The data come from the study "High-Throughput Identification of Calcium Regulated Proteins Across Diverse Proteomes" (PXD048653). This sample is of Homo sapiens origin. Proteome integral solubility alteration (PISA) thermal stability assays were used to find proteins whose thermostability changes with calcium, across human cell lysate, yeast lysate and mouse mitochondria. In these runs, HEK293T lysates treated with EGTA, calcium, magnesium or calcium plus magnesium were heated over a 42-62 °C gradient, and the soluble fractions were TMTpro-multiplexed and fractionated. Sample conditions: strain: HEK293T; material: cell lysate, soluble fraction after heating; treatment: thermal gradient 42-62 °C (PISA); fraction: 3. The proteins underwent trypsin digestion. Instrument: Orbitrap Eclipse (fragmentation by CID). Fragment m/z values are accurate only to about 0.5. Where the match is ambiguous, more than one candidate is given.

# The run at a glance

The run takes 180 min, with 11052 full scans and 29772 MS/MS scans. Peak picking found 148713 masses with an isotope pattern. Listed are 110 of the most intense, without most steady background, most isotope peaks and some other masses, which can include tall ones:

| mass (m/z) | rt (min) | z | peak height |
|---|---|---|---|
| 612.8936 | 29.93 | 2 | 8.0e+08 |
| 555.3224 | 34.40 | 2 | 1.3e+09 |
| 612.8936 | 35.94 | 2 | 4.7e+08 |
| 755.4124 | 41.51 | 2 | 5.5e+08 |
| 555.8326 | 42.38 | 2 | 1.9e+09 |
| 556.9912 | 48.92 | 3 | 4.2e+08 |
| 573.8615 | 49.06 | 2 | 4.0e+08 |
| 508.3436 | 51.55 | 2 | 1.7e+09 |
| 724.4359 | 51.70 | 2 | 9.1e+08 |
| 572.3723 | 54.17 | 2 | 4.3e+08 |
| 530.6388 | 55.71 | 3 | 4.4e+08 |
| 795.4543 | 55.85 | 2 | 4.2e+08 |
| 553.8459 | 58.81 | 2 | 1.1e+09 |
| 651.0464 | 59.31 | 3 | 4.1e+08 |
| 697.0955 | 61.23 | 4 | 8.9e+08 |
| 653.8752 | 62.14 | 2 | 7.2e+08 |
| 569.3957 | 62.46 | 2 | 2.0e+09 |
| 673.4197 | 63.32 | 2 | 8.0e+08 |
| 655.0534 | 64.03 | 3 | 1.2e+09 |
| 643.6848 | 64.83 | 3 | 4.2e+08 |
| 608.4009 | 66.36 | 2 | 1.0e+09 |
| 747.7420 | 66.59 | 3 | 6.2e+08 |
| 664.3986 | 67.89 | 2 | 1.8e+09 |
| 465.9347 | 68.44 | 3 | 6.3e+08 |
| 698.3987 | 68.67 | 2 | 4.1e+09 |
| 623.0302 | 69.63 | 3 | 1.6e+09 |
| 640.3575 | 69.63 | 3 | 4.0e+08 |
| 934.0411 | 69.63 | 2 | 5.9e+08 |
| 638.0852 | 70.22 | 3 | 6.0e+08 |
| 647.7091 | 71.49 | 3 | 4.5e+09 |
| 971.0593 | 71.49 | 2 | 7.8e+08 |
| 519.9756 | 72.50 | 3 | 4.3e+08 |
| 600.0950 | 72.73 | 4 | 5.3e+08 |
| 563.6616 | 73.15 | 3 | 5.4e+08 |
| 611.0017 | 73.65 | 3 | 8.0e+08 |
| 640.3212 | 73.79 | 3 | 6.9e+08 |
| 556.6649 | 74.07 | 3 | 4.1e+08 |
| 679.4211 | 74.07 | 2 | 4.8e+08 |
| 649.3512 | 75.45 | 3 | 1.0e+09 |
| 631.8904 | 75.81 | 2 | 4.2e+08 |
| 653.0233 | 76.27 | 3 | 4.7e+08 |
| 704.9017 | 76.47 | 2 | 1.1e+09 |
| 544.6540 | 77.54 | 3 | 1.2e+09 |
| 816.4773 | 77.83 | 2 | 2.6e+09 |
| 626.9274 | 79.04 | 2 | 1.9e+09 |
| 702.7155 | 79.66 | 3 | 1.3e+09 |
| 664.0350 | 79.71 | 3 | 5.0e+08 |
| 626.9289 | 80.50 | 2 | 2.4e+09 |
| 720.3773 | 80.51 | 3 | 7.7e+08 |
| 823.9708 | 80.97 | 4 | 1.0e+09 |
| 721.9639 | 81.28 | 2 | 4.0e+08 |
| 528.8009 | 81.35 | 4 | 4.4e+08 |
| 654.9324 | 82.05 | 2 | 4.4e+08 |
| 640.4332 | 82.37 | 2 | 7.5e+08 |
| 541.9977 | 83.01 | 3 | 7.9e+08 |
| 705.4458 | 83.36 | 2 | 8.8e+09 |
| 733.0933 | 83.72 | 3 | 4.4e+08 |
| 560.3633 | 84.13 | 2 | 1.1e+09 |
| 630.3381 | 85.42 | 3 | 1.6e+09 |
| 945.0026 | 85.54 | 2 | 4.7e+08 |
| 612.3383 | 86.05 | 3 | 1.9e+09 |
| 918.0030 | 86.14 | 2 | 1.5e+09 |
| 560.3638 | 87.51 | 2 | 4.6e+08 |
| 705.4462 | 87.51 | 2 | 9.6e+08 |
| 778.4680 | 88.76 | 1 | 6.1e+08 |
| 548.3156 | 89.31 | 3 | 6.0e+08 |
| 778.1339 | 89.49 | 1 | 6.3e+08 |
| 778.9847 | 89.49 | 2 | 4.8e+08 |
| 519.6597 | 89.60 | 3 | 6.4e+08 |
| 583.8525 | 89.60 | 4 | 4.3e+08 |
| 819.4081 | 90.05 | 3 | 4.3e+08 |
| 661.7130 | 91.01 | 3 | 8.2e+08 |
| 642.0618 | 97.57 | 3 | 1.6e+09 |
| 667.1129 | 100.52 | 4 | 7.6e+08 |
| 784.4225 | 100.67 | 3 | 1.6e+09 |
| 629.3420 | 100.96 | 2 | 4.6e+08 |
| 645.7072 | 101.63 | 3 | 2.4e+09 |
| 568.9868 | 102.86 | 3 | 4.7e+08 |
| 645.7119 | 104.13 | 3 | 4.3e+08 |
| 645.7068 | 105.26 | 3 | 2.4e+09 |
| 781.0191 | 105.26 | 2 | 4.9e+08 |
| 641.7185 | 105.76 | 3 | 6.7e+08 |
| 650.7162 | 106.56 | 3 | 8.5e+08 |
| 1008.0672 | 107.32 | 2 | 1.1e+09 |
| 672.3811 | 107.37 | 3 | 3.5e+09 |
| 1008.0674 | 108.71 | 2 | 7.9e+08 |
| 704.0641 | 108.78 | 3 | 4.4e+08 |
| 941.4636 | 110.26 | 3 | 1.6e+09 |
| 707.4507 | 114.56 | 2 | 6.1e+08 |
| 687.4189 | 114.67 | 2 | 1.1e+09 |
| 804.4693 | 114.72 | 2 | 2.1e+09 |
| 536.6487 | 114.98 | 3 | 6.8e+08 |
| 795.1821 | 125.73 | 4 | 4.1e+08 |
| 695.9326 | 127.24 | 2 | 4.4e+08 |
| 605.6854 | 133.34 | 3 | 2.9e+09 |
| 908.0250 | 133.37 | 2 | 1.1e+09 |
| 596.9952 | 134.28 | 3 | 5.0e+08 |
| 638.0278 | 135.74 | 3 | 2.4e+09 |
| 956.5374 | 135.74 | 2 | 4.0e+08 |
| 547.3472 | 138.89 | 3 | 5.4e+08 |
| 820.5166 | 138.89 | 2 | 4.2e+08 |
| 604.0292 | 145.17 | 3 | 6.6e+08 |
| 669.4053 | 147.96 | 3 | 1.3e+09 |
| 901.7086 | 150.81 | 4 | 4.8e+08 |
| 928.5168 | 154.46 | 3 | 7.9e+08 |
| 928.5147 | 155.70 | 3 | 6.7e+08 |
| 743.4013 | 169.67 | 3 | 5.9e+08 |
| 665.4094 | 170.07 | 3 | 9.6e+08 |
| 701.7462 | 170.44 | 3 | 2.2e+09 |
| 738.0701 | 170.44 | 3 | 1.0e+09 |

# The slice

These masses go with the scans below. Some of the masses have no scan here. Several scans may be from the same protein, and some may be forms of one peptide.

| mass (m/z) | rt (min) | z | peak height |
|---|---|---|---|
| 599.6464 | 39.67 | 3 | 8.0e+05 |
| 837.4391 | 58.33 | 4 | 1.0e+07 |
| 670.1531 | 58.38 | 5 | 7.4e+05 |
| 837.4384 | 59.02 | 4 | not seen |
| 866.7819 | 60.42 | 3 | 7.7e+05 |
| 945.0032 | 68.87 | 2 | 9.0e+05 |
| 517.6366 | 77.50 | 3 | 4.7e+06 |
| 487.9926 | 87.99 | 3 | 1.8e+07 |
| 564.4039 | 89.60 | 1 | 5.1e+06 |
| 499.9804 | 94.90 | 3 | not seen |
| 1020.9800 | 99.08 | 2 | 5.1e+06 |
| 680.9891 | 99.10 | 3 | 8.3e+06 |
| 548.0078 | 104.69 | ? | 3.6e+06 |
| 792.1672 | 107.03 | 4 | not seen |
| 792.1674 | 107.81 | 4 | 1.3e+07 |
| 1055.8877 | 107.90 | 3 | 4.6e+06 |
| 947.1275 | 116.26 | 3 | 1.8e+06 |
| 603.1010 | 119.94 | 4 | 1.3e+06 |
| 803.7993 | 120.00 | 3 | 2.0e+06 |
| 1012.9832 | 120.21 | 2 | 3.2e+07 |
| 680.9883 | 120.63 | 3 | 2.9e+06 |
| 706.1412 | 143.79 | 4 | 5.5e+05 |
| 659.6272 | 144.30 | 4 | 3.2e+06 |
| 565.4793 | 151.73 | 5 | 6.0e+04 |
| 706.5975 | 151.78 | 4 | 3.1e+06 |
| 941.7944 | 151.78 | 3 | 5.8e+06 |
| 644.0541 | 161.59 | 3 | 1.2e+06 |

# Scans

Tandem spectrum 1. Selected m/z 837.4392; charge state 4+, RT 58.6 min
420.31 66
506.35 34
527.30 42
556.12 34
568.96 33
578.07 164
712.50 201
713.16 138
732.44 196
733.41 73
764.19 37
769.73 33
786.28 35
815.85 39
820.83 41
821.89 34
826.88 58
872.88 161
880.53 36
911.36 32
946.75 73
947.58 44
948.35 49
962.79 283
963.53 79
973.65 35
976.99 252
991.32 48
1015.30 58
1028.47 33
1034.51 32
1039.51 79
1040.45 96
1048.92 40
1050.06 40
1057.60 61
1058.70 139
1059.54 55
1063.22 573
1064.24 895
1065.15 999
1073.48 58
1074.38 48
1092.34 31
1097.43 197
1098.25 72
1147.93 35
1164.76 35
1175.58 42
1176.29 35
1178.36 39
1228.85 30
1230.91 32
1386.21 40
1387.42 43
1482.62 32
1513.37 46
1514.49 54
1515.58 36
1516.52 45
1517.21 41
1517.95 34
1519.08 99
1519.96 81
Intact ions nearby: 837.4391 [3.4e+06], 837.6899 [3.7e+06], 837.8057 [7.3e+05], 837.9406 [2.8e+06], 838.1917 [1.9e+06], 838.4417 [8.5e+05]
Leading candidate: (+304.21)-DSGGK(+304.21)TPGDFSYAYQK(+304.21)PEETTR, very high, 99%
Labelled peaks: 420.31 -> b1 | 506.35 -> y4 | 578.07 -> b6 2+ | 712.50 -> b9 2+ | 732.44 -> y6 | 733.41 -> y6 isotope | 872.88 -> b16 3+ | 962.79 -> y13 2+ | 976.99 -> y21 3+ | 1058.70 -> b21 3+ | 1092.34 -> b15 2+ | 1097.43 -> y16 2+ | 1164.76 -> y7

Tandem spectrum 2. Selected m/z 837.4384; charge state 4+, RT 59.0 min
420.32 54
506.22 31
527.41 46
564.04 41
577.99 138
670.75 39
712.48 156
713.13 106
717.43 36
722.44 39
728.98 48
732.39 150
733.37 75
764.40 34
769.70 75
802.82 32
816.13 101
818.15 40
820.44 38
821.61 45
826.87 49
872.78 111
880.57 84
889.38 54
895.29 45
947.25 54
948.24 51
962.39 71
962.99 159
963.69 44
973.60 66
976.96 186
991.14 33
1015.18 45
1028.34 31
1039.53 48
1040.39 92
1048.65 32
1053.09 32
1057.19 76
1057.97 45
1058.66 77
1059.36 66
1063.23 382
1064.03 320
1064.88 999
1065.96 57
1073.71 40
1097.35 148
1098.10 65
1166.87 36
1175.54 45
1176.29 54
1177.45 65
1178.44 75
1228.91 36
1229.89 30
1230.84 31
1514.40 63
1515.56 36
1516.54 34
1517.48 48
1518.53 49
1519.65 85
Same precursor as scan 1 and at about the same time. Shared peaks include that scan's b6 2+, b9 2+, b16 3+, y4, y6, y13 2+, y16 2+ and y21 3+.
Leading candidate: (+304.21)-DSGGK(+304.21)TPGDFSYAYQK(+304.21)PEETTR, very high, 99%
Labelled peaks: 420.32 -> b1 | 506.22 -> y4 | 527.41 -> b5 2+ | 577.99 -> b6 2+ | 712.48 -> b9 2+ | 732.39 -> y6 | 733.37 -> y6 isotope | 872.78 -> b16 3+ | 962.99 -> y13 2+ | 976.96 -> y21 3+ | 1048.65 -> y15 2+ | 1097.35 -> y16 2+

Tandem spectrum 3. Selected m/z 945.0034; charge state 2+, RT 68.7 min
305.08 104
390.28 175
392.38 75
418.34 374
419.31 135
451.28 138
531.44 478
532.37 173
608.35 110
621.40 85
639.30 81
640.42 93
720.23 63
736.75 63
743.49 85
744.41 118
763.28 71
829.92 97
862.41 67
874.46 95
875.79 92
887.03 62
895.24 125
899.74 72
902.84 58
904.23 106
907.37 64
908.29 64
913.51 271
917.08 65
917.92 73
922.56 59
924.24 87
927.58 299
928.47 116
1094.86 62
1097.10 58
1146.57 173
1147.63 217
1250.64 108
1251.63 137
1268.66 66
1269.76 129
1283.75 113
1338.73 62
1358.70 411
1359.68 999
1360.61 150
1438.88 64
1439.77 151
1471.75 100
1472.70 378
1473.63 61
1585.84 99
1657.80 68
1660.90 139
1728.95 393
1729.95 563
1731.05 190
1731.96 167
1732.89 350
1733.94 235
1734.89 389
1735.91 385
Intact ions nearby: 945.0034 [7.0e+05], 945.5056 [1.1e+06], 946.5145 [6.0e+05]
Leading candidate: (+304.21)-IIPDC(+57.02)SMESTK(+304.21), very high, 99%
Labelled peaks: 390.28 -> a1 | 418.34 -> b1 | 419.31 -> b1 isotope | 451.28 -> y1 | 531.44 -> b2 | 532.37 -> b2 isotope | 621.40 -> y3-H2O | 639.30 -> y3 | 743.49 -> b4 | 1146.57 -> y7 | 1250.64 -> b8 | 1358.70 -> y9 | 1438.88 -> b10 | 1471.75 -> y10

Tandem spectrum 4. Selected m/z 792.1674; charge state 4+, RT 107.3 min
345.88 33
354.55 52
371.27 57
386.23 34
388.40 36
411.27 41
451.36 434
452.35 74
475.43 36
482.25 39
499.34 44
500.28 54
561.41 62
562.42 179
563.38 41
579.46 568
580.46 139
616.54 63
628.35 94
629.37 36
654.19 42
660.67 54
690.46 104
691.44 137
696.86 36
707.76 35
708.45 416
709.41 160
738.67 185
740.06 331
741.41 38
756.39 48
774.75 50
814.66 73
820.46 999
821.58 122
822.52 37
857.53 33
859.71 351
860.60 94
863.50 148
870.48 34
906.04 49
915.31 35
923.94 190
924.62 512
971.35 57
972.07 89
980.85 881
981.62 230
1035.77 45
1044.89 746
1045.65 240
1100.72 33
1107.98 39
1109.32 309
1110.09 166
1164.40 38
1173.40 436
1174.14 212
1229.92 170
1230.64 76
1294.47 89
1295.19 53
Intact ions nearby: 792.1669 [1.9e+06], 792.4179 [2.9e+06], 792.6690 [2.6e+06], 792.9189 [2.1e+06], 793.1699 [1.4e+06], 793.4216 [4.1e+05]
Leading candidate: (+304.21)-LQQEGSENERIEELQEQLEQK(+304.21), very high, 99%
Labelled peaks: 411.27 -> y4 2+ | 451.36 -> y1 | 452.35 -> y1 isotope | 475.43 -> y5 2+ | 561.41 -> y2-H2O | 562.42 -> y2-NH3 | 563.38 -> y2-NH3 isotope | 579.46 -> y2 | 580.46 -> y2 isotope | 690.46 -> y3-H2O | 708.45 -> y3 | 709.41 -> y3 isotope | 738.67 -> b10 2+ | 859.71 -> b12 2+ | 923.94 -> b13 2+ or y12 2+ | 980.85 -> b14 2+ | 1044.89 -> b15 2+ | 1109.32 -> b16 2+ | 1173.40 -> b17 2+ | 1229.92 -> b18 2+ | 1294.47 -> b19 2+

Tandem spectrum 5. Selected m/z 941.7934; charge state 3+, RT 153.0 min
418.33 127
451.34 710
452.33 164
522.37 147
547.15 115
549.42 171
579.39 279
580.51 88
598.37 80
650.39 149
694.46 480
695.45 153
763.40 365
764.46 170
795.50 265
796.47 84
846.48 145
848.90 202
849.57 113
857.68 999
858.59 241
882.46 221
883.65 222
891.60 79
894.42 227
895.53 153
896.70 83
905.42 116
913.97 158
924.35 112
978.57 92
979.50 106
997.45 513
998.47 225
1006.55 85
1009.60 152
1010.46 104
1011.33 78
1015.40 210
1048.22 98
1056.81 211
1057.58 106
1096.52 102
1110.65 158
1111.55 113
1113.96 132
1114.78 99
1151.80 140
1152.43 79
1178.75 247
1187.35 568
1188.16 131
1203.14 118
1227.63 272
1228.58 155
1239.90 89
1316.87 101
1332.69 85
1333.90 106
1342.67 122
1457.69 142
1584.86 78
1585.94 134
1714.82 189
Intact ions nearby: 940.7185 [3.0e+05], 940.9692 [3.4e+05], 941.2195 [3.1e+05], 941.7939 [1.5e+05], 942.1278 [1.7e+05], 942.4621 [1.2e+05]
Leading candidate: (+304.21)-LMTIMDSMNDQELDSTDGAK(+304.21), very high, 99%
Labelled peaks: 418.33 -> b1 | 451.34 -> y1 | 452.33 -> y1 isotope | 522.37 -> y2 | 549.42 -> b2 | 579.39 -> y3 | 580.51 -> y3 isotope | 650.39 -> b3 | 694.46 -> y4 | 695.45 -> y4 isotope | 763.40 -> b4 | 764.46 -> b4 isotope | 795.50 -> y5 | 796.47 -> y5 isotope | 857.68 -> b12 2+ | 882.46 -> y6 | 894.42 -> b5 | 895.53 -> b5 isotope | 913.97 -> b13 2+ | 979.50 -> y7-H2O | 997.45 -> y7 | 998.47 -> y7 isotope | 1009.60 -> b6 | 1010.46 -> b6 isotope | 1096.52 -> b7 | 1110.65 -> y8 | 1111.55 -> y8 isotope | 1151.80 -> b18 2+ | 1187.35 -> b19 2+ | 1227.63 -> b8 | 1228.58 -> b8 isotope | 1584.86 -> b11

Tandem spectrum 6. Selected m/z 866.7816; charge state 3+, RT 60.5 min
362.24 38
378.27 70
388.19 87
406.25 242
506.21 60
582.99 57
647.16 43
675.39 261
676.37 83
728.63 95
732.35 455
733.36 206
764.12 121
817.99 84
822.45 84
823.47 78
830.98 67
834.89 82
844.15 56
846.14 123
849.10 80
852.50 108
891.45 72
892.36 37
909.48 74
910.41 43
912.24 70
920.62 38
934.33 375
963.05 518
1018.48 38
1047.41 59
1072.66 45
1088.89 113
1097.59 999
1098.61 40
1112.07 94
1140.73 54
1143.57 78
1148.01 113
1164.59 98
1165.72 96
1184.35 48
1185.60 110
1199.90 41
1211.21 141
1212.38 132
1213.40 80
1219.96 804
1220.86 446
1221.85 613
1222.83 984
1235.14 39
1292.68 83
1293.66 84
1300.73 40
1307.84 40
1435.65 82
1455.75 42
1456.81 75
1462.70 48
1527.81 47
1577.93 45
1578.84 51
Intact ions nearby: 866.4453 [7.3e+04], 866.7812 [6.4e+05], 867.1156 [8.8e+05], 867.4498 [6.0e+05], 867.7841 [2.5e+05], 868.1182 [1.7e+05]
Against scan 1, the neutral mass is about 748.40 Da lighter. Shared peaks include scan 1's y4, y6 and y7.
Leading candidate: (+304.21)-TPGDFSYAYQK(+304.21)PEETTR, very high, 99%
Labelled peaks: 378.27 -> a1 | 406.25 -> b1 | 506.21 -> y4 | 582.99 -> y7 2+ | 675.39 -> b4 | 676.37 -> b4 isotope | 728.63 -> y9 2+ | 732.35 -> y6 | 733.36 -> y6 isotope | 764.12 -> y10 2+ | 822.45 -> b5 | 891.45 -> b6-H2O | 892.36 -> b6-H2O isotope | 909.48 -> b6 | 910.41 -> b6 isotope | 934.33 -> b11 2+ | 1072.66 -> b7 | 1143.57 -> b8 | 1164.59 -> y7 | 1292.68 -> y8 | 1293.66 -> y8 isotope | 1455.75 -> y9

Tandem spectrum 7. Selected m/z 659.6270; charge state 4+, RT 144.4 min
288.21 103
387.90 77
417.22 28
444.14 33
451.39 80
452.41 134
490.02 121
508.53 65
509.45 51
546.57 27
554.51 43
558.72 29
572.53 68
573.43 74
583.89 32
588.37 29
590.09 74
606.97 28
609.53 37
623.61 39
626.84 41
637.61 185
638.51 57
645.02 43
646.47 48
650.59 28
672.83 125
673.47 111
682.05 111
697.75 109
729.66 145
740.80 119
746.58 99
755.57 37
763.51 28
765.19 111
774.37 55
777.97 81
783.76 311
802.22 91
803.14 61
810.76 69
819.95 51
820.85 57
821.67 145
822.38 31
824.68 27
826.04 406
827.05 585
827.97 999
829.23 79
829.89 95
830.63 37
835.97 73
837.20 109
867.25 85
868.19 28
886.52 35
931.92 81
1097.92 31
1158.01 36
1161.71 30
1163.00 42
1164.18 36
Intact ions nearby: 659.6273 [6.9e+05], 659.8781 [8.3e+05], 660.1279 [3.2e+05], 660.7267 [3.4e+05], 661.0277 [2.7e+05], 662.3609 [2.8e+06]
Leading candidate: (+304.21)-RALEELQEALAEK(+304.21)EELR, very high, 99%
Labelled peaks: 288.21 -> y2 | 417.22 -> y3 | 452.41 -> b5 2+ | 490.02 -> y5 2+ | 637.61 -> b8 2+ or y8-H2O 2+ | 646.47 -> y8 2+ | 672.83 -> b9 2+ | 682.05 -> y9 2+ | 697.75 -> b13 3+ | 729.66 -> b10 2+ | 740.80 -> b14 3+ | 746.58 -> y10 2+ | 765.19 -> b11 2+ | 774.37 -> b4 | 783.76 -> b15 3+ | 829.89 -> b12 2+ | 867.25 -> y12 2+ | 886.52 -> b5-NH3 | 931.92 -> y13 2+

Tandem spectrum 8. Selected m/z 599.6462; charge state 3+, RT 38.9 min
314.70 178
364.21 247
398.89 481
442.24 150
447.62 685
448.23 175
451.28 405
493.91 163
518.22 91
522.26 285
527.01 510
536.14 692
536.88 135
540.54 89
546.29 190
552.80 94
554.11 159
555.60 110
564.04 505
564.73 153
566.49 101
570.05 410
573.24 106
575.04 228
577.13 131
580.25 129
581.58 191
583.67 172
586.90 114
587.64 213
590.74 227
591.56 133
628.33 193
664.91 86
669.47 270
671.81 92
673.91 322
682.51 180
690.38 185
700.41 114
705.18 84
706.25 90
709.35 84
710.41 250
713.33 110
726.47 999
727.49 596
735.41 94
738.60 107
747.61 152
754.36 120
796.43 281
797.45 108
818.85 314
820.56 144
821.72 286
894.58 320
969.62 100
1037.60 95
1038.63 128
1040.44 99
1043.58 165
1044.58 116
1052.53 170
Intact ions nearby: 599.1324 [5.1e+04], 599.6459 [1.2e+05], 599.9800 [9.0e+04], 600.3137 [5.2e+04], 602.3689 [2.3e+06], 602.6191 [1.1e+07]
Leading candidate: no confident match

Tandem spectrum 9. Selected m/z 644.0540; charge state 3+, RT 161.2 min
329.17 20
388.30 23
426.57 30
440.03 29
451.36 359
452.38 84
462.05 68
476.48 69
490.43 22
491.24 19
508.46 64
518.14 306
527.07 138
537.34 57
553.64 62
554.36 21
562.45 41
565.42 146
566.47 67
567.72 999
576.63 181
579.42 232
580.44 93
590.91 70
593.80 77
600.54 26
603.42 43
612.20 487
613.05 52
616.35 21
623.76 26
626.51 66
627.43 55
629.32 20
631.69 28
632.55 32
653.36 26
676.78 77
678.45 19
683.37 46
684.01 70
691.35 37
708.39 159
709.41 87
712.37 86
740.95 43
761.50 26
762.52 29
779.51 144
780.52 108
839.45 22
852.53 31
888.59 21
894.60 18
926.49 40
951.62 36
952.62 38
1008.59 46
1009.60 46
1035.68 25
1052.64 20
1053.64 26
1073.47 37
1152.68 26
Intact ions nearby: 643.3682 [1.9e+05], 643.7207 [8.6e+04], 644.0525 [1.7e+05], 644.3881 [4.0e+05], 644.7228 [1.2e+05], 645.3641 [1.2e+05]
Leading candidate: (+304.21)-LFSSIVTVAEQK(+304.21), very high, 99%
Labelled peaks: 451.36 -> y1 | 452.38 -> y1 isotope | 490.43 -> y6 2+ | 518.14 -> b7-H2O 2+ | 527.07 -> b7 2+ | 565.42 -> b2 | 566.47 -> b2 isotope | 567.72 -> b8-H2O 2+ | 576.63 -> b8 2+ | 579.42 -> y2 | 580.44 -> y2 isotope | 612.20 -> b9 2+ | 708.39 -> y3 | 709.41 -> y3 isotope | 761.50 -> y4-H2O | 779.51 -> y4 | 852.53 -> b5 | 951.62 -> b6 | 1052.64 -> b7

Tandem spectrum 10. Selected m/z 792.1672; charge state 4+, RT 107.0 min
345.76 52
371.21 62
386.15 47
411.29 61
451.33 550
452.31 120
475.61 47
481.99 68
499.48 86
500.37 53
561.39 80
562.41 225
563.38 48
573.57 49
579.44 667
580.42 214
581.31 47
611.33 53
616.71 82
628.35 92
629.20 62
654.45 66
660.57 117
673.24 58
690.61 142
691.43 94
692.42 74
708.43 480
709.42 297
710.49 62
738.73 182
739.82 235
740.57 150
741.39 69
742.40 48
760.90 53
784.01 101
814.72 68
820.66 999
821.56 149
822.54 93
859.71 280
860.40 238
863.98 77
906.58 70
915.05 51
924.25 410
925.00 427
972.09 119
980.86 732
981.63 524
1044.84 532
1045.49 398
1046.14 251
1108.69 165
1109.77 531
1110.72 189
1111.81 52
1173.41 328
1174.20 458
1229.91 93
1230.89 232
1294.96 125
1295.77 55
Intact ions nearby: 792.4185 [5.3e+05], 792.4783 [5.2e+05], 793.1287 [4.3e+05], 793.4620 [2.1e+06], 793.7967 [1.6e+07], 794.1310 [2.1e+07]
Same precursor as scan 4 and at about the same time. Recurring here: that scan's b14 2+, b15 2+, b17 2+, b18 2+, y1, y2, y3 and y4 2+.
Leading candidate: (+304.21)-LQQEGSENERIEELQEQLEQK(+304.21), very high, 99%
Labelled peaks: 411.29 -> y4 2+ | 451.33 -> y1 | 452.31 -> y1 isotope | 561.39 -> y2-H2O | 562.41 -> y2-NH3 | 563.38 -> y2-NH3 isotope | 579.44 -> y2 | 580.42 -> y2 isotope | 616.71 -> y12 3+ | 660.57 -> y8 2+ or b9 2+ | 708.43 -> y3 | 738.73 -> b10 2+ | 859.71 -> b12 2+ | 860.40 -> b5 | 924.25 -> y12 2+ or b13 2+ | 980.86 -> b14 2+ | 1044.84 -> b15 2+ | 1045.49 -> y14 2+ | 1173.41 -> b17 2+ | 1229.91 -> b18 2+

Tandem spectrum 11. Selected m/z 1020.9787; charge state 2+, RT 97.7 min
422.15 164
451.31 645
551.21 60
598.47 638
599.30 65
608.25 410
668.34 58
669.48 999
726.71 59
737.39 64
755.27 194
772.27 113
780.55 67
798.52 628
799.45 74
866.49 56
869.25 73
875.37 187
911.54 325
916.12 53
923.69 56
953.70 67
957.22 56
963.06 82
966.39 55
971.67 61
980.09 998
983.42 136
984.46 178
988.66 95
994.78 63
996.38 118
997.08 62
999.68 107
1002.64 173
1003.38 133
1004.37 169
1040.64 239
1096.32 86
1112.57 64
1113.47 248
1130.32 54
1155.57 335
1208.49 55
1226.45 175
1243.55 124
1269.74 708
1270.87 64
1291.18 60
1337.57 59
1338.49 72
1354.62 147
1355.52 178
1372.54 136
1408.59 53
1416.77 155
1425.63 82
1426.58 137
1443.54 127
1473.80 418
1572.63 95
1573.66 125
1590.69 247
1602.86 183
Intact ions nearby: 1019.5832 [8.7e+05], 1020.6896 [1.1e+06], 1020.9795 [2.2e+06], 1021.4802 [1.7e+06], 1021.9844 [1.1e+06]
Leading candidate: QYM(+15.99)EGFNDELEAFK(+304.21), very high, 99%
Labelled peaks: 422.15 -> b3-NH3 | 451.31 -> y1 | 551.21 -> b4-NH3 | 598.47 -> y2 | 599.30 -> y2 isotope | 608.25 -> b5-NH3 | 669.48 -> y3 | 737.39 -> y10 2+ | 755.27 -> b6-NH3 | 772.27 -> b6 | 780.55 -> y4-H2O | 798.52 -> y4 | 799.45 -> y4 isotope | 866.49 -> y12-H2O 2+ | 869.25 -> b7-NH3 | 875.37 -> y12 2+ | 911.54 -> y5 | 957.22 -> y13 2+ | 983.42 -> b8-H2O | 984.46 -> b8-NH3 | 1040.64 -> y6 | 1112.57 -> b9-H2O | 1113.47 -> b9-NH3 | 1130.32 -> b9 | 1155.57 -> y7 | 1226.45 -> b10-NH3 | 1243.55 -> b10 | 1269.74 -> y8 | 1270.87 -> y8 isotope | 1354.62 -> b11-H2O | 1355.52 -> b11-NH3 | 1372.54 -> b11 | 1416.77 -> y9 | 1425.63 -> b12-H2O | 1426.58 -> b12-NH3 | 1443.54 -> b12 | 1473.80 -> y10 | 1572.63 -> b13-H2O | 1573.66 -> b13-NH3 | 1590.69 -> b13 | 1602.86 -> y11

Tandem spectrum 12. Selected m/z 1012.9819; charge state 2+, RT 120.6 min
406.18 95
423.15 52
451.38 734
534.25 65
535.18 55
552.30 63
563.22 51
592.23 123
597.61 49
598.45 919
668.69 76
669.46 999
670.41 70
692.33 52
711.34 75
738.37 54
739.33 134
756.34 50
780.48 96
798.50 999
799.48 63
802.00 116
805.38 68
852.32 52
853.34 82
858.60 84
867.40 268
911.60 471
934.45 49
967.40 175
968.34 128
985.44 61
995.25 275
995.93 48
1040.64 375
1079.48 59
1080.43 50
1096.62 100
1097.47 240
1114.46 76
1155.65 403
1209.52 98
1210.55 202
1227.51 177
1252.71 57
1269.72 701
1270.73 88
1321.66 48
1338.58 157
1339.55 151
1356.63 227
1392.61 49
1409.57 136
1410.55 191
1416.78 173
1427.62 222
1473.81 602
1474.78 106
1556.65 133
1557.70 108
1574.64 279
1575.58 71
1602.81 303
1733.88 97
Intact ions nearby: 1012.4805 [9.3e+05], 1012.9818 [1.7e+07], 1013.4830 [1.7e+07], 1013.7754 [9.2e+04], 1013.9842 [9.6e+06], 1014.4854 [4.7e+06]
Relative to scan 11, the neutral mass is about 15.99 Da lighter. Shared peaks include that scan's y4, y5, y6, y7, y8, y9, y10 and y11. Moved by the same mass: scan 11's b6 to 756.34, b9 to 1114.46, b10 to 1227.51, b11 to 1356.63, b12 to 1427.62.
Leading candidate: QYMEGFNDELEAFK(+304.21), very high, 99%
Labelled peaks: 406.18 -> b3-NH3 | 423.15 -> b3 | 451.38 -> y1 | 534.25 -> b4-H2O | 552.30 -> b4 | 592.23 -> b5-NH3 | 598.45 -> y2 | 669.46 -> y3 | 670.41 -> y3 isotope | 738.37 -> b6-H2O | 739.33 -> b6-NH3 | 756.34 -> b6 | 780.48 -> y4-H2O | 798.50 -> y4 | 799.48 -> y4 isotope | 802.00 -> y11 2+ | 852.32 -> b7-H2O | 853.34 -> b7-NH3 | 858.60 -> y12-H2O 2+ | 867.40 -> y12 2+ | 911.60 -> y5 | 967.40 -> b8-H2O | 968.34 -> b8-H2O isotope | 985.44 -> b8 | 1040.64 -> y6 | 1097.47 -> b9-NH3 | 1114.46 -> b9 | 1155.65 -> y7 | 1209.52 -> b10-H2O | 1210.55 -> b10-NH3 | 1227.51 -> b10 | 1252.71 -> y8-NH3 | 1269.72 -> y8 | 1270.73 -> y8 isotope | 1338.58 -> b11-H2O | 1356.63 -> b11 | 1409.57 -> b12-H2O | 1410.55 -> b12-NH3 | 1416.78 -> y9 | 1427.62 -> b12 | 1473.81 -> y10 | 1474.78 -> y10 isotope | 1556.65 -> b13-H2O | 1574.64 -> b13 | 1575.58 -> b13 isotope | 1602.81 -> y11 | 1733.88 -> y12

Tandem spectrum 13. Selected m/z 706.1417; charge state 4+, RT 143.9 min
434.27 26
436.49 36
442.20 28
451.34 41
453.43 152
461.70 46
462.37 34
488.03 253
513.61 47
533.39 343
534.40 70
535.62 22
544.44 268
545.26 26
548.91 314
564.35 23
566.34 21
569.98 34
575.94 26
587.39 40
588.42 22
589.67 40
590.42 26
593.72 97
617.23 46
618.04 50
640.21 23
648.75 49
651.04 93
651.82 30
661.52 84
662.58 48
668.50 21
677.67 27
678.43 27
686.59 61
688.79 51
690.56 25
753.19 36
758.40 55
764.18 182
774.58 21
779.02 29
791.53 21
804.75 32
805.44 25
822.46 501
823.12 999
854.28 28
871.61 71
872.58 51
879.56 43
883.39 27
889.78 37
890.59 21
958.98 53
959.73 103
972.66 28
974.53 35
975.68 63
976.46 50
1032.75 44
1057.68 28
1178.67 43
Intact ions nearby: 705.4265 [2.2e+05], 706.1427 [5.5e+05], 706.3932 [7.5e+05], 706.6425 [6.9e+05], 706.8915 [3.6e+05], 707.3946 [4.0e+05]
Leading candidate: (+304.21)-EVPQM(+15.99)C(+57.02)IPGK(+304.21)IEEVVLEAR, very high, 99%
Labelled peaks: 434.27 -> b1 | 453.43 -> b5 2+ | 488.03 -> y4 | 533.39 -> b2 | 534.40 -> b2 isotope | 548.91 -> y12 3+ | 587.39 -> y5 | 758.40 -> b4 | 764.18 -> y17 3+ | 822.46 -> y12 2+ | 1032.75 -> y15 2+ | 1057.68 -> y9 | 1178.67 -> b7

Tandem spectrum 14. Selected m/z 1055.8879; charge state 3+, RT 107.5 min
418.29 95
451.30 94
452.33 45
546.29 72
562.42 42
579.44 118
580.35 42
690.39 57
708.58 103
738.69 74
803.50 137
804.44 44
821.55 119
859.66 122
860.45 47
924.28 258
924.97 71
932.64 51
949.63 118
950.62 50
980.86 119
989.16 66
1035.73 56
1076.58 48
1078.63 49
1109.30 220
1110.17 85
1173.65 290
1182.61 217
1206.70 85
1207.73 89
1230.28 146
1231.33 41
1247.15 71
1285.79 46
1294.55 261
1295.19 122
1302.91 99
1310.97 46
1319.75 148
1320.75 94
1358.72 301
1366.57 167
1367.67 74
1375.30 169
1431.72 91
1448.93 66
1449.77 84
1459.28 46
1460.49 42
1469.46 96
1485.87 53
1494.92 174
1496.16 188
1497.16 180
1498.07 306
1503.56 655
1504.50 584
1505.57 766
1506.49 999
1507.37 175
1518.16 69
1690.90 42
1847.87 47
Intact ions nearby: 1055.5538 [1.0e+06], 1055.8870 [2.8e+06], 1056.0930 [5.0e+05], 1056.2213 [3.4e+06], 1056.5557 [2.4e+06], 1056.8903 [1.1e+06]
Same neutral mass as scan 4, in a different charge state and at about the same time. Shared peaks include scan 4's b10 2+, b12 2+, b14 2+, b16 2+, b19 2+, y1, y2 and y3.
Leading candidate: (+304.21)-LQQEGSENERIEELQEQLEQK(+304.21), very high, 99%
Labelled peaks: 418.29 -> b1 | 451.30 -> y1 | 546.29 -> b2 | 562.42 -> y2-NH3 | 579.44 -> y2 | 580.35 -> y2 isotope | 690.39 -> y3-H2O | 708.58 -> y3 | 738.69 -> b10 2+ | 803.50 -> b4 | 804.44 -> b4 isotope | 821.55 -> y4 | 859.66 -> b12 2+ | 924.28 -> y12 2+ or b13 2+ | 932.64 -> y5-NH3 | 949.63 -> y5 | 950.62 -> y5 isotope | 980.86 -> b14 2+ | 1035.73 -> b15-H2O 2+ | 1076.58 -> b7 | 1078.63 -> y6 | 1109.30 -> b16 2+ | 1206.70 -> y7 | 1294.55 -> b19 2+ | 1310.97 -> y19 2+ | 1319.75 -> y8 | 1320.75 -> y8 isotope | 1431.72 -> y9-NH3 | 1448.93 -> y9 | 1690.90 -> y11

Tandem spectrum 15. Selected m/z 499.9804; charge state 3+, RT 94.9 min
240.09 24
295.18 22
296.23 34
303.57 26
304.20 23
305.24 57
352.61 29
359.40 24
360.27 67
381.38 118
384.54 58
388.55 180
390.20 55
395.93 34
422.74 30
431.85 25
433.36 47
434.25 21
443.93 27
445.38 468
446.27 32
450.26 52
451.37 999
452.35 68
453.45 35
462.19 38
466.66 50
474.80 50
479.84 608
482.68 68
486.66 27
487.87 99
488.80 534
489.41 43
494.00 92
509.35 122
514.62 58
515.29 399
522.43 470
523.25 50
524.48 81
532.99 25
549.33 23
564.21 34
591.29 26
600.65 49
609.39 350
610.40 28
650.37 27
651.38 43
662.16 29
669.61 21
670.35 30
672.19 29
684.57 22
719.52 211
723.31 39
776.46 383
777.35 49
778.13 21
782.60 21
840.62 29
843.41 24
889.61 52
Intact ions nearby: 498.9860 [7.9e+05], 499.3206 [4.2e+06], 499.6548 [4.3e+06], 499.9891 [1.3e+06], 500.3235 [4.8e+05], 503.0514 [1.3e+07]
Leading candidate: (+304.21)-GFPLGLSAK(+304.21), very high, 99%
Labelled peaks: 381.38 -> y5-H2O 2+ | 388.55 -> b5 2+ | 433.36 -> y1-H2O | 445.38 -> b6 2+ | 451.37 -> y1 | 452.35 -> y1 isotope | 479.84 -> b7-H2O 2+ | 488.80 -> b7 2+ | 494.00 -> p-H2O 3+ | 509.35 -> b2 | 515.29 -> b8-H2O 2+ | 522.43 -> y2 | 523.25 -> y2 isotope | 524.48 -> b8 2+ | 609.39 -> y3 | 610.40 -> y3 isotope | 719.52 -> b4 | 776.46 -> b5 | 777.35 -> b5 isotope | 889.61 -> b6

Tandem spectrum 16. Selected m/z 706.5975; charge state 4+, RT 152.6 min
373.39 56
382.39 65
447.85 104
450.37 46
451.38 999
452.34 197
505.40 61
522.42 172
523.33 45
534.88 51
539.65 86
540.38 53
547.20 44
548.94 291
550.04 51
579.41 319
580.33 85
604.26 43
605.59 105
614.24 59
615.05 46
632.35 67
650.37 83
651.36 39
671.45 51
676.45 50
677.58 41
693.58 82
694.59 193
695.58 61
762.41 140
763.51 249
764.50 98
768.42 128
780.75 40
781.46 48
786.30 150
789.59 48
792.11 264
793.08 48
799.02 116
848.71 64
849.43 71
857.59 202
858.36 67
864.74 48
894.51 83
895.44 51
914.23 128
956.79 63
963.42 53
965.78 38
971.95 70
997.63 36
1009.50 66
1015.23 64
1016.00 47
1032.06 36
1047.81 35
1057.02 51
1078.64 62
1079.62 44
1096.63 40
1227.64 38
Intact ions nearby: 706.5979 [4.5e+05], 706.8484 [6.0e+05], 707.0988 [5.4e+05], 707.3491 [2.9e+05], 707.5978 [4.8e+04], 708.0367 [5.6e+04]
Same neutral mass as scan 5, at another charge and at about the same time. Recurring here: that scan's b8, b12 2+, b13 2+, y1, y2, y3, y4 and y7.
Leading candidate: (+304.21)-LMTIMDSMNDQELDSTDGAK(+304.21), very high, 99%
Labelled peaks: 447.85 -> b5 2+ | 451.38 -> y1 | 452.34 -> y1 isotope | 522.42 -> y2 | 523.33 -> y2 isotope | 548.94 -> b7 2+ | 579.41 -> y3 | 580.33 -> y3 isotope | 650.37 -> b3 | 651.36 -> b3 isotope | 676.45 -> y4-H2O | 694.59 -> y4 | 695.58 -> y4 isotope | 763.51 -> b4 | 764.50 -> b4 isotope | 799.02 -> y12 2+ | 857.59 -> b12 2+ | 894.51 -> b5 | 895.44 -> b5 isotope | 914.23 -> b13 2+ | 997.63 -> y7 | 1009.50 -> b6 | 1096.63 -> b7 | 1227.64 -> b8

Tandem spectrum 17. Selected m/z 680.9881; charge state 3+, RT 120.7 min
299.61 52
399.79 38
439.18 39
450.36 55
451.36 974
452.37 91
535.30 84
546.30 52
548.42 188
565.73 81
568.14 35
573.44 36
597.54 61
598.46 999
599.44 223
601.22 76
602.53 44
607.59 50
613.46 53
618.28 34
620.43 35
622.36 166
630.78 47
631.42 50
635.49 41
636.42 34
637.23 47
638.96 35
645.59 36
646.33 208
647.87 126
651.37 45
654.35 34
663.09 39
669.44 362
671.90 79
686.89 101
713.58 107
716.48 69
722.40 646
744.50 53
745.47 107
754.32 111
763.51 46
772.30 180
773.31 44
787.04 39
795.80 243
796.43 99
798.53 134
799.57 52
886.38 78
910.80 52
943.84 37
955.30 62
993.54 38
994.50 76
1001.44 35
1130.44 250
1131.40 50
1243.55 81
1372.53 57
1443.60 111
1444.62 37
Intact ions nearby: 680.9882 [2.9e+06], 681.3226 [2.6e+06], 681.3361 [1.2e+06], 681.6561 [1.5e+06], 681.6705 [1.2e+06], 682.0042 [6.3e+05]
The same neutral mass as scan 11, at another charge, but 23 min later. Shared peaks include that scan's b9, b10, b11, b12, y1, y2, y3 and y4.
Leading candidate: QYM(+15.99)EGFNDELEAFK(+304.21), very high, 99%
Labelled peaks: 399.79 -> y4 2+ | 439.18 -> b3 | 451.36 -> y1 | 452.37 -> y1 isotope | 565.73 -> b9 2+ | 568.14 -> b4 | 598.46 -> y2 | 599.44 -> y2 isotope | 613.46 -> b10-H2O 2+ | 622.36 -> b10 2+ | 635.49 -> y8 2+ | 669.44 -> y3 | 686.89 -> b11 2+ | 713.58 -> b12-H2O 2+ | 722.40 -> b12 2+ | 754.32 -> b6-H2O | 772.30 -> b6 | 773.31 -> b6 isotope | 787.04 -> b13-H2O 2+ | 795.80 -> b13 2+ | 798.53 -> y4 | 799.57 -> y4 isotope | 886.38 -> b7 | 1001.44 -> b8 | 1130.44 -> b9 | 1131.40 -> b9 isotope | 1243.55 -> b10 | 1372.53 -> b11 | 1443.60 -> b12 | 1444.62 -> b12 isotope

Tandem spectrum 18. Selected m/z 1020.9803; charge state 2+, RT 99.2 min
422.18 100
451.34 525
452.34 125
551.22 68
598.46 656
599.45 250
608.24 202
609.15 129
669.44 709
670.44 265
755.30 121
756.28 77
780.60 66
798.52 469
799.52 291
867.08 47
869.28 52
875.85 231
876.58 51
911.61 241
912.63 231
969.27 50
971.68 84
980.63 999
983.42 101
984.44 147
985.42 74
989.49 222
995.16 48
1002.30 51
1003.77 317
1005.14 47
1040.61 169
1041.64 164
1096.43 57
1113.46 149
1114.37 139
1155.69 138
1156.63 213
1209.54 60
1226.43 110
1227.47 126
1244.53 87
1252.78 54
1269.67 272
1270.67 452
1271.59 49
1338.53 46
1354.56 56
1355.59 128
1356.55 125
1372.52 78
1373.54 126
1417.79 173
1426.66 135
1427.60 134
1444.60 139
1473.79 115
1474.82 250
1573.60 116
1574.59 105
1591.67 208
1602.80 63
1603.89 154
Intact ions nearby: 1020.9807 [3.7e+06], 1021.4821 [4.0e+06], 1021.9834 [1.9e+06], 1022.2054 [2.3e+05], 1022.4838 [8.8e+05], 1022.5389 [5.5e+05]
Same precursor as scan 11, but 2 min later. The peaks in common include that scan's y3, y4, y5, y6, y7, y8, y10 and y11.
Leading candidate: QYM(+15.99)EGFNDELEAFK(+304.21), very high, 99%
Labelled peaks: 422.18 -> b3-NH3 | 451.34 -> y1 | 452.34 -> y1 isotope | 551.22 -> b4-NH3 | 598.46 -> y2 | 599.45 -> y2 isotope | 608.24 -> b5-NH3 | 669.44 -> y3 | 670.44 -> y3 isotope | 755.30 -> b6-NH3 | 756.28 -> b6-NH3 isotope | 780.60 -> y4-H2O | 798.52 -> y4 | 799.52 -> y4 isotope | 869.28 -> b7-NH3 | 911.61 -> y5 | 983.42 -> b8-H2O | 984.44 -> b8-NH3 | 985.42 -> b8-NH3 isotope | 1040.61 -> y6 | 1113.46 -> b9-NH3 | 1155.69 -> y7 | 1226.43 -> b10-NH3 | 1252.78 -> y8-NH3 | 1269.67 -> y8 | 1354.56 -> b11-H2O | 1355.59 -> b11-NH3 | 1356.55 -> b11-NH3 isotope | 1372.52 -> b11 | 1426.66 -> b12-NH3 | 1427.60 -> b12-NH3 isotope | 1473.79 -> y10 | 1573.60 -> b13-NH3 | 1574.59 -> b13-NH3 isotope | 1602.80 -> y11

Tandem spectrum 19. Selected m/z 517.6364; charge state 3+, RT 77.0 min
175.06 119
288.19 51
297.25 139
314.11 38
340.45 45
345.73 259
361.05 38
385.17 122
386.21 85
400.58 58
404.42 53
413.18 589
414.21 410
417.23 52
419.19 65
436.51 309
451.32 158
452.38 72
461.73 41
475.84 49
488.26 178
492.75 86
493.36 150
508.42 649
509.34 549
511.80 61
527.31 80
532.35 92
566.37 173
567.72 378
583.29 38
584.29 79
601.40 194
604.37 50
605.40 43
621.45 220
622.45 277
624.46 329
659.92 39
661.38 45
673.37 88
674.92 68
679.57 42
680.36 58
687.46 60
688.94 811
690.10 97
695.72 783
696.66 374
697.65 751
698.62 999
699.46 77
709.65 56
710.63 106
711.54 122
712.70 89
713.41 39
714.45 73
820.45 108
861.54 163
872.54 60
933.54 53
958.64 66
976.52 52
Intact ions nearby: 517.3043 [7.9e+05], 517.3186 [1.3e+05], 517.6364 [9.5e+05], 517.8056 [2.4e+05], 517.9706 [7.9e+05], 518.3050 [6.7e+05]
Leading candidate: (+304.21)-NRDFLLALER, very high, 99%
Labelled peaks: 175.06 -> y1 | 288.19 -> b2 2+ | 345.73 -> b3 2+ | 417.23 -> y3 | 475.84 -> b5 2+ | 488.26 -> y4 | 511.80 -> p-H2O 3+ | 532.35 -> b6 2+ | 567.72 -> b7 2+ | 601.40 -> y5 | 624.46 -> b8 2+ | 673.37 -> b3-NH3 | 688.94 -> b9 2+ | 714.45 -> y6 | 820.45 -> b4-NH3 | 861.54 -> y7 | 933.54 -> b5-NH3 | 976.52 -> y8

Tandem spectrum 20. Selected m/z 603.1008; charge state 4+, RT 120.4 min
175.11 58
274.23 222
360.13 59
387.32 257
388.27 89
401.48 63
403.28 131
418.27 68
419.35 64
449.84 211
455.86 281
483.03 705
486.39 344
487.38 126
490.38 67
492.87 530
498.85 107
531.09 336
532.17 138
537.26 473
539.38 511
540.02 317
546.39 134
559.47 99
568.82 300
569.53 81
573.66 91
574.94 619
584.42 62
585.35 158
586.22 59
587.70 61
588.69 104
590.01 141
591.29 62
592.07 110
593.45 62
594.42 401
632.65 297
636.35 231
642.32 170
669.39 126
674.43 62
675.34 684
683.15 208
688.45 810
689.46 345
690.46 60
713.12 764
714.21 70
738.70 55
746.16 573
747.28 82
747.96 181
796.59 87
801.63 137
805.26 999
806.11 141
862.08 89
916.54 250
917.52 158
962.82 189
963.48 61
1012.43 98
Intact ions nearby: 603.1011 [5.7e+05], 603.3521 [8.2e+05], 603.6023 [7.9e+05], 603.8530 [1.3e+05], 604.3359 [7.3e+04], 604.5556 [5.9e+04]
Leading candidate: (+304.21)-NLK(+304.21)LEGTEDLSDVLVR, very high, 99%
Labelled peaks: 175.11 -> y1 | 274.23 -> y2 | 387.32 -> y3 | 388.27 -> y3 isotope | 401.48 -> y7 2+ | 419.35 -> b1 | 449.84 -> y8-H2O 2+ | 483.03 -> b3 2+ | 486.39 -> y4 | 487.38 -> y4 isotope | 539.38 -> b4 2+ | 584.42 -> y5-NH3 | 593.45 -> y11-H2O 2+ | 632.65 -> b6 2+ | 683.15 -> b7 2+ | 688.45 -> y6 | 689.46 -> y6 isotope | 738.70 -> b8-H2O 2+ | 801.63 -> y7 | 805.26 -> b9 2+ | 916.54 -> y8 | 917.52 -> y8 isotope | 962.82 -> b12 2+ | 1012.43 -> b13 2+

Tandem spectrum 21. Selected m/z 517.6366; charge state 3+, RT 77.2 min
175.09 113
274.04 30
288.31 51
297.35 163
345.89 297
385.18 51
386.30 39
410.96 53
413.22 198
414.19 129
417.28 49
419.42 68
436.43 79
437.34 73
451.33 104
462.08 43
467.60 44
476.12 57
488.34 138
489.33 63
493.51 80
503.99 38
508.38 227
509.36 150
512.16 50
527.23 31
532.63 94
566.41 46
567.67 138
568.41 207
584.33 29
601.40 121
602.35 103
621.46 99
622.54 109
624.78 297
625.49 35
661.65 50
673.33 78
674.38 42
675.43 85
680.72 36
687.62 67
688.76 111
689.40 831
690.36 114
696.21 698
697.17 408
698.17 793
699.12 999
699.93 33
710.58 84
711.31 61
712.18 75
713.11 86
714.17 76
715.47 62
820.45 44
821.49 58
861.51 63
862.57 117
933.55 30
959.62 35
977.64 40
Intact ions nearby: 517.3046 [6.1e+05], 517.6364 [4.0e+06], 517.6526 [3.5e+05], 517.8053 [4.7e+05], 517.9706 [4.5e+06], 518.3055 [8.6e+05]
The same precursor as scan 19 and at about the same time. Shared peaks include scan 19's b7 2+, b8 2+, b9 2+, y1, y3, y4, y5 and y7.
Leading candidate: (+304.21)-NRDFLLALER, very high, 99%
Labelled peaks: 175.09 -> y1 | 345.89 -> b3 2+ | 417.28 -> y3 | 488.34 -> y4 | 532.63 -> b6 2+ | 567.67 -> b7 2+ | 601.40 -> y5 | 624.78 -> b8 2+ | 673.33 -> b3-NH3 | 674.38 -> b3-NH3 isotope | 688.76 -> b9 2+ | 820.45 -> b4-NH3 | 861.51 -> y7

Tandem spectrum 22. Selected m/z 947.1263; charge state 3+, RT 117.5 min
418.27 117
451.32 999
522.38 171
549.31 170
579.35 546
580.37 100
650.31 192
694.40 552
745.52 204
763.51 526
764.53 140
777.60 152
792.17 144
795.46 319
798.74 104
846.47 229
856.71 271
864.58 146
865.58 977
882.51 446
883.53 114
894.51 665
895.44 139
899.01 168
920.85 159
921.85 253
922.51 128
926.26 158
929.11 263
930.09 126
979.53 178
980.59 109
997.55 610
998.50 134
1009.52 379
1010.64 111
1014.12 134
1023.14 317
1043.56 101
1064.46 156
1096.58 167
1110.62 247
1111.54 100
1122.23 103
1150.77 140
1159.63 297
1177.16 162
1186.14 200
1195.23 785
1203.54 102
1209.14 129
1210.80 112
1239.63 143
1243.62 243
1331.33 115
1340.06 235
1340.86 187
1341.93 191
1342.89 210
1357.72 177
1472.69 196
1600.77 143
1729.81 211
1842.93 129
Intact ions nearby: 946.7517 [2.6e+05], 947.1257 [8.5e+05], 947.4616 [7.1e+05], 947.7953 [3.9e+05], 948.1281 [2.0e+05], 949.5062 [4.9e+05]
Against scan 16, this peptide measures about 16.00 Da heavier. The peaks in common include that scan's b5, b6, b7, y1, y2, y3, y4 and y7. Shifted by that mass, divided by the ion's charge: scan 16's b8 to 1243.62, b12 2+ to 865.58, b13 2+ to 921.85.
Leading candidate: (+304.21)-LMTIMDSM(+15.99)NDQELDSTDGAK(+304.21), very high, 98%
Labelled peaks: 418.27 -> b1 | 451.32 -> y1 | 522.38 -> y2 | 549.31 -> b2 | 579.35 -> y3 | 580.37 -> y3 isotope | 650.31 -> b3 | 694.40 -> y4 | 745.52 -> b4-H2O | 763.51 -> b4 | 764.53 -> b4 isotope | 795.46 -> y5 | 865.58 -> b12 2+ | 882.51 -> y6 | 883.53 -> y6 isotope | 894.51 -> b5 | 895.44 -> b5 isotope | 921.85 -> b13 2+ | 979.53 -> b14 2+ or y7-H2O | 997.55 -> y7 | 998.50 -> y7 isotope | 1009.52 -> b6 | 1010.64 -> b6 isotope | 1014.12 -> b15-H2O 2+ | 1023.14 -> b15 2+ | 1064.46 -> b16-H2O 2+ | 1096.58 -> b7 | 1110.62 -> y8 | 1111.54 -> y8 isotope | 1122.23 -> b17-H2O 2+ | 1159.63 -> b18 2+ | 1186.14 -> b19-H2O 2+ | 1195.23 -> b19 2+ | 1239.63 -> y9 | 1243.62 -> b8 | 1357.72 -> b9 | 1472.69 -> b10 | 1600.77 -> b11 | 1729.81 -> b12 | 1842.93 -> b13

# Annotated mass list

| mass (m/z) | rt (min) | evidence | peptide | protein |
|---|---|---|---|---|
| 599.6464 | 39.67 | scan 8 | not assigned | - |
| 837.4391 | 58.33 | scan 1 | (+304.21)-DSGGK(+304.21)TPGDFSYAYQK(+304.21)PEETTR | MAP1B |
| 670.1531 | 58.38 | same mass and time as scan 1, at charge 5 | (+304.21)-DSGGK(+304.21)TPGDFSYAYQK(+304.21)PEETTR | MAP1B |
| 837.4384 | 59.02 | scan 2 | (+304.21)-DSGGK(+304.21)TPGDFSYAYQK(+304.21)PEETTR | MAP1B |
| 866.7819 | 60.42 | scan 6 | (+304.21)-TPGDFSYAYQK(+304.21)PEETTR | MAP1B |
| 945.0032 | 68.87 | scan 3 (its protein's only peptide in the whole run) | (+304.21)-IIPDC(+57.02)SMESTK(+304.21) | USF1 (rests on one peptide) |
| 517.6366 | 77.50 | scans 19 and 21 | (+304.21)-NRDFLLALER | CUEDC1 |
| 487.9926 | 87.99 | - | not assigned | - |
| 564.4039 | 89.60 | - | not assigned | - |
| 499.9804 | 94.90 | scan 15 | (+304.21)-GFPLGLSAK(+304.21) | SLAIN2 |
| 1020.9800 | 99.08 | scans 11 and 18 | QYM(+15.99)EGFNDELEAFK(+304.21) | CDC37 |
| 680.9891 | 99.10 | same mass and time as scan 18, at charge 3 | QYM(+15.99)EGFNDELEAFK(+304.21) | CDC37 |
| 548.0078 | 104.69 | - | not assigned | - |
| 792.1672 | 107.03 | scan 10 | (+304.21)-LQQEGSENERIEELQEQLEQK(+304.21) | HOOK1 |
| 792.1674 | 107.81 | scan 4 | (+304.21)-LQQEGSENERIEELQEQLEQK(+304.21) | HOOK1 |
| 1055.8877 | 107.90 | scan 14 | (+304.21)-LQQEGSENERIEELQEQLEQK(+304.21) | HOOK1 |
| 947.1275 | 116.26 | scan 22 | (+304.21)-LMTIMDSM(+15.99)NDQELDSTDGAK(+304.21) | SRP54 |
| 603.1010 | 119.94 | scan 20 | (+304.21)-NLK(+304.21)LEGTEDLSDVLVR | NCAPH |
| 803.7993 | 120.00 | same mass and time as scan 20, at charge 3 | (+304.21)-NLK(+304.21)LEGTEDLSDVLVR | NCAPH |
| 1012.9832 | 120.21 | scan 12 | QYMEGFNDELEAFK(+304.21) | CDC37 |
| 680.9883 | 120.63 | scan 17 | QYM(+15.99)EGFNDELEAFK(+304.21) | CDC37 |
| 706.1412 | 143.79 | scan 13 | (+304.21)-EVPQM(+15.99)C(+57.02)IPGK(+304.21)IEEVVLEAR | AGL |
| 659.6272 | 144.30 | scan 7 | (+304.21)-RALEELQEALAEK(+304.21)EELR | HOOK1 |
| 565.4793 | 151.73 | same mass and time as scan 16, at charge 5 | (+304.21)-LMTIMDSMNDQELDSTDGAK(+304.21) | SRP54 |
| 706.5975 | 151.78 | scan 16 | (+304.21)-LMTIMDSMNDQELDSTDGAK(+304.21) | SRP54 |
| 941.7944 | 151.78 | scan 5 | (+304.21)-LMTIMDSMNDQELDSTDGAK(+304.21) | SRP54 |
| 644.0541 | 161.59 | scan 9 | (+304.21)-LFSSIVTVAEQK(+304.21) | DUS2 |

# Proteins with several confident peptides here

- Scans 1, 2 and 6: 2 peptides of Microtubule-associated protein 1B (MAP1B, P46821). These scans cover residues 1859-1880 of its 2468 residues.
- Scans 4, 7, 10 and 14: 2 peptides of Protein Hook homolog 1 (HOOK1, Q9UJC3). These scans cover residues 182-198 and 479-499 of its 728 residues.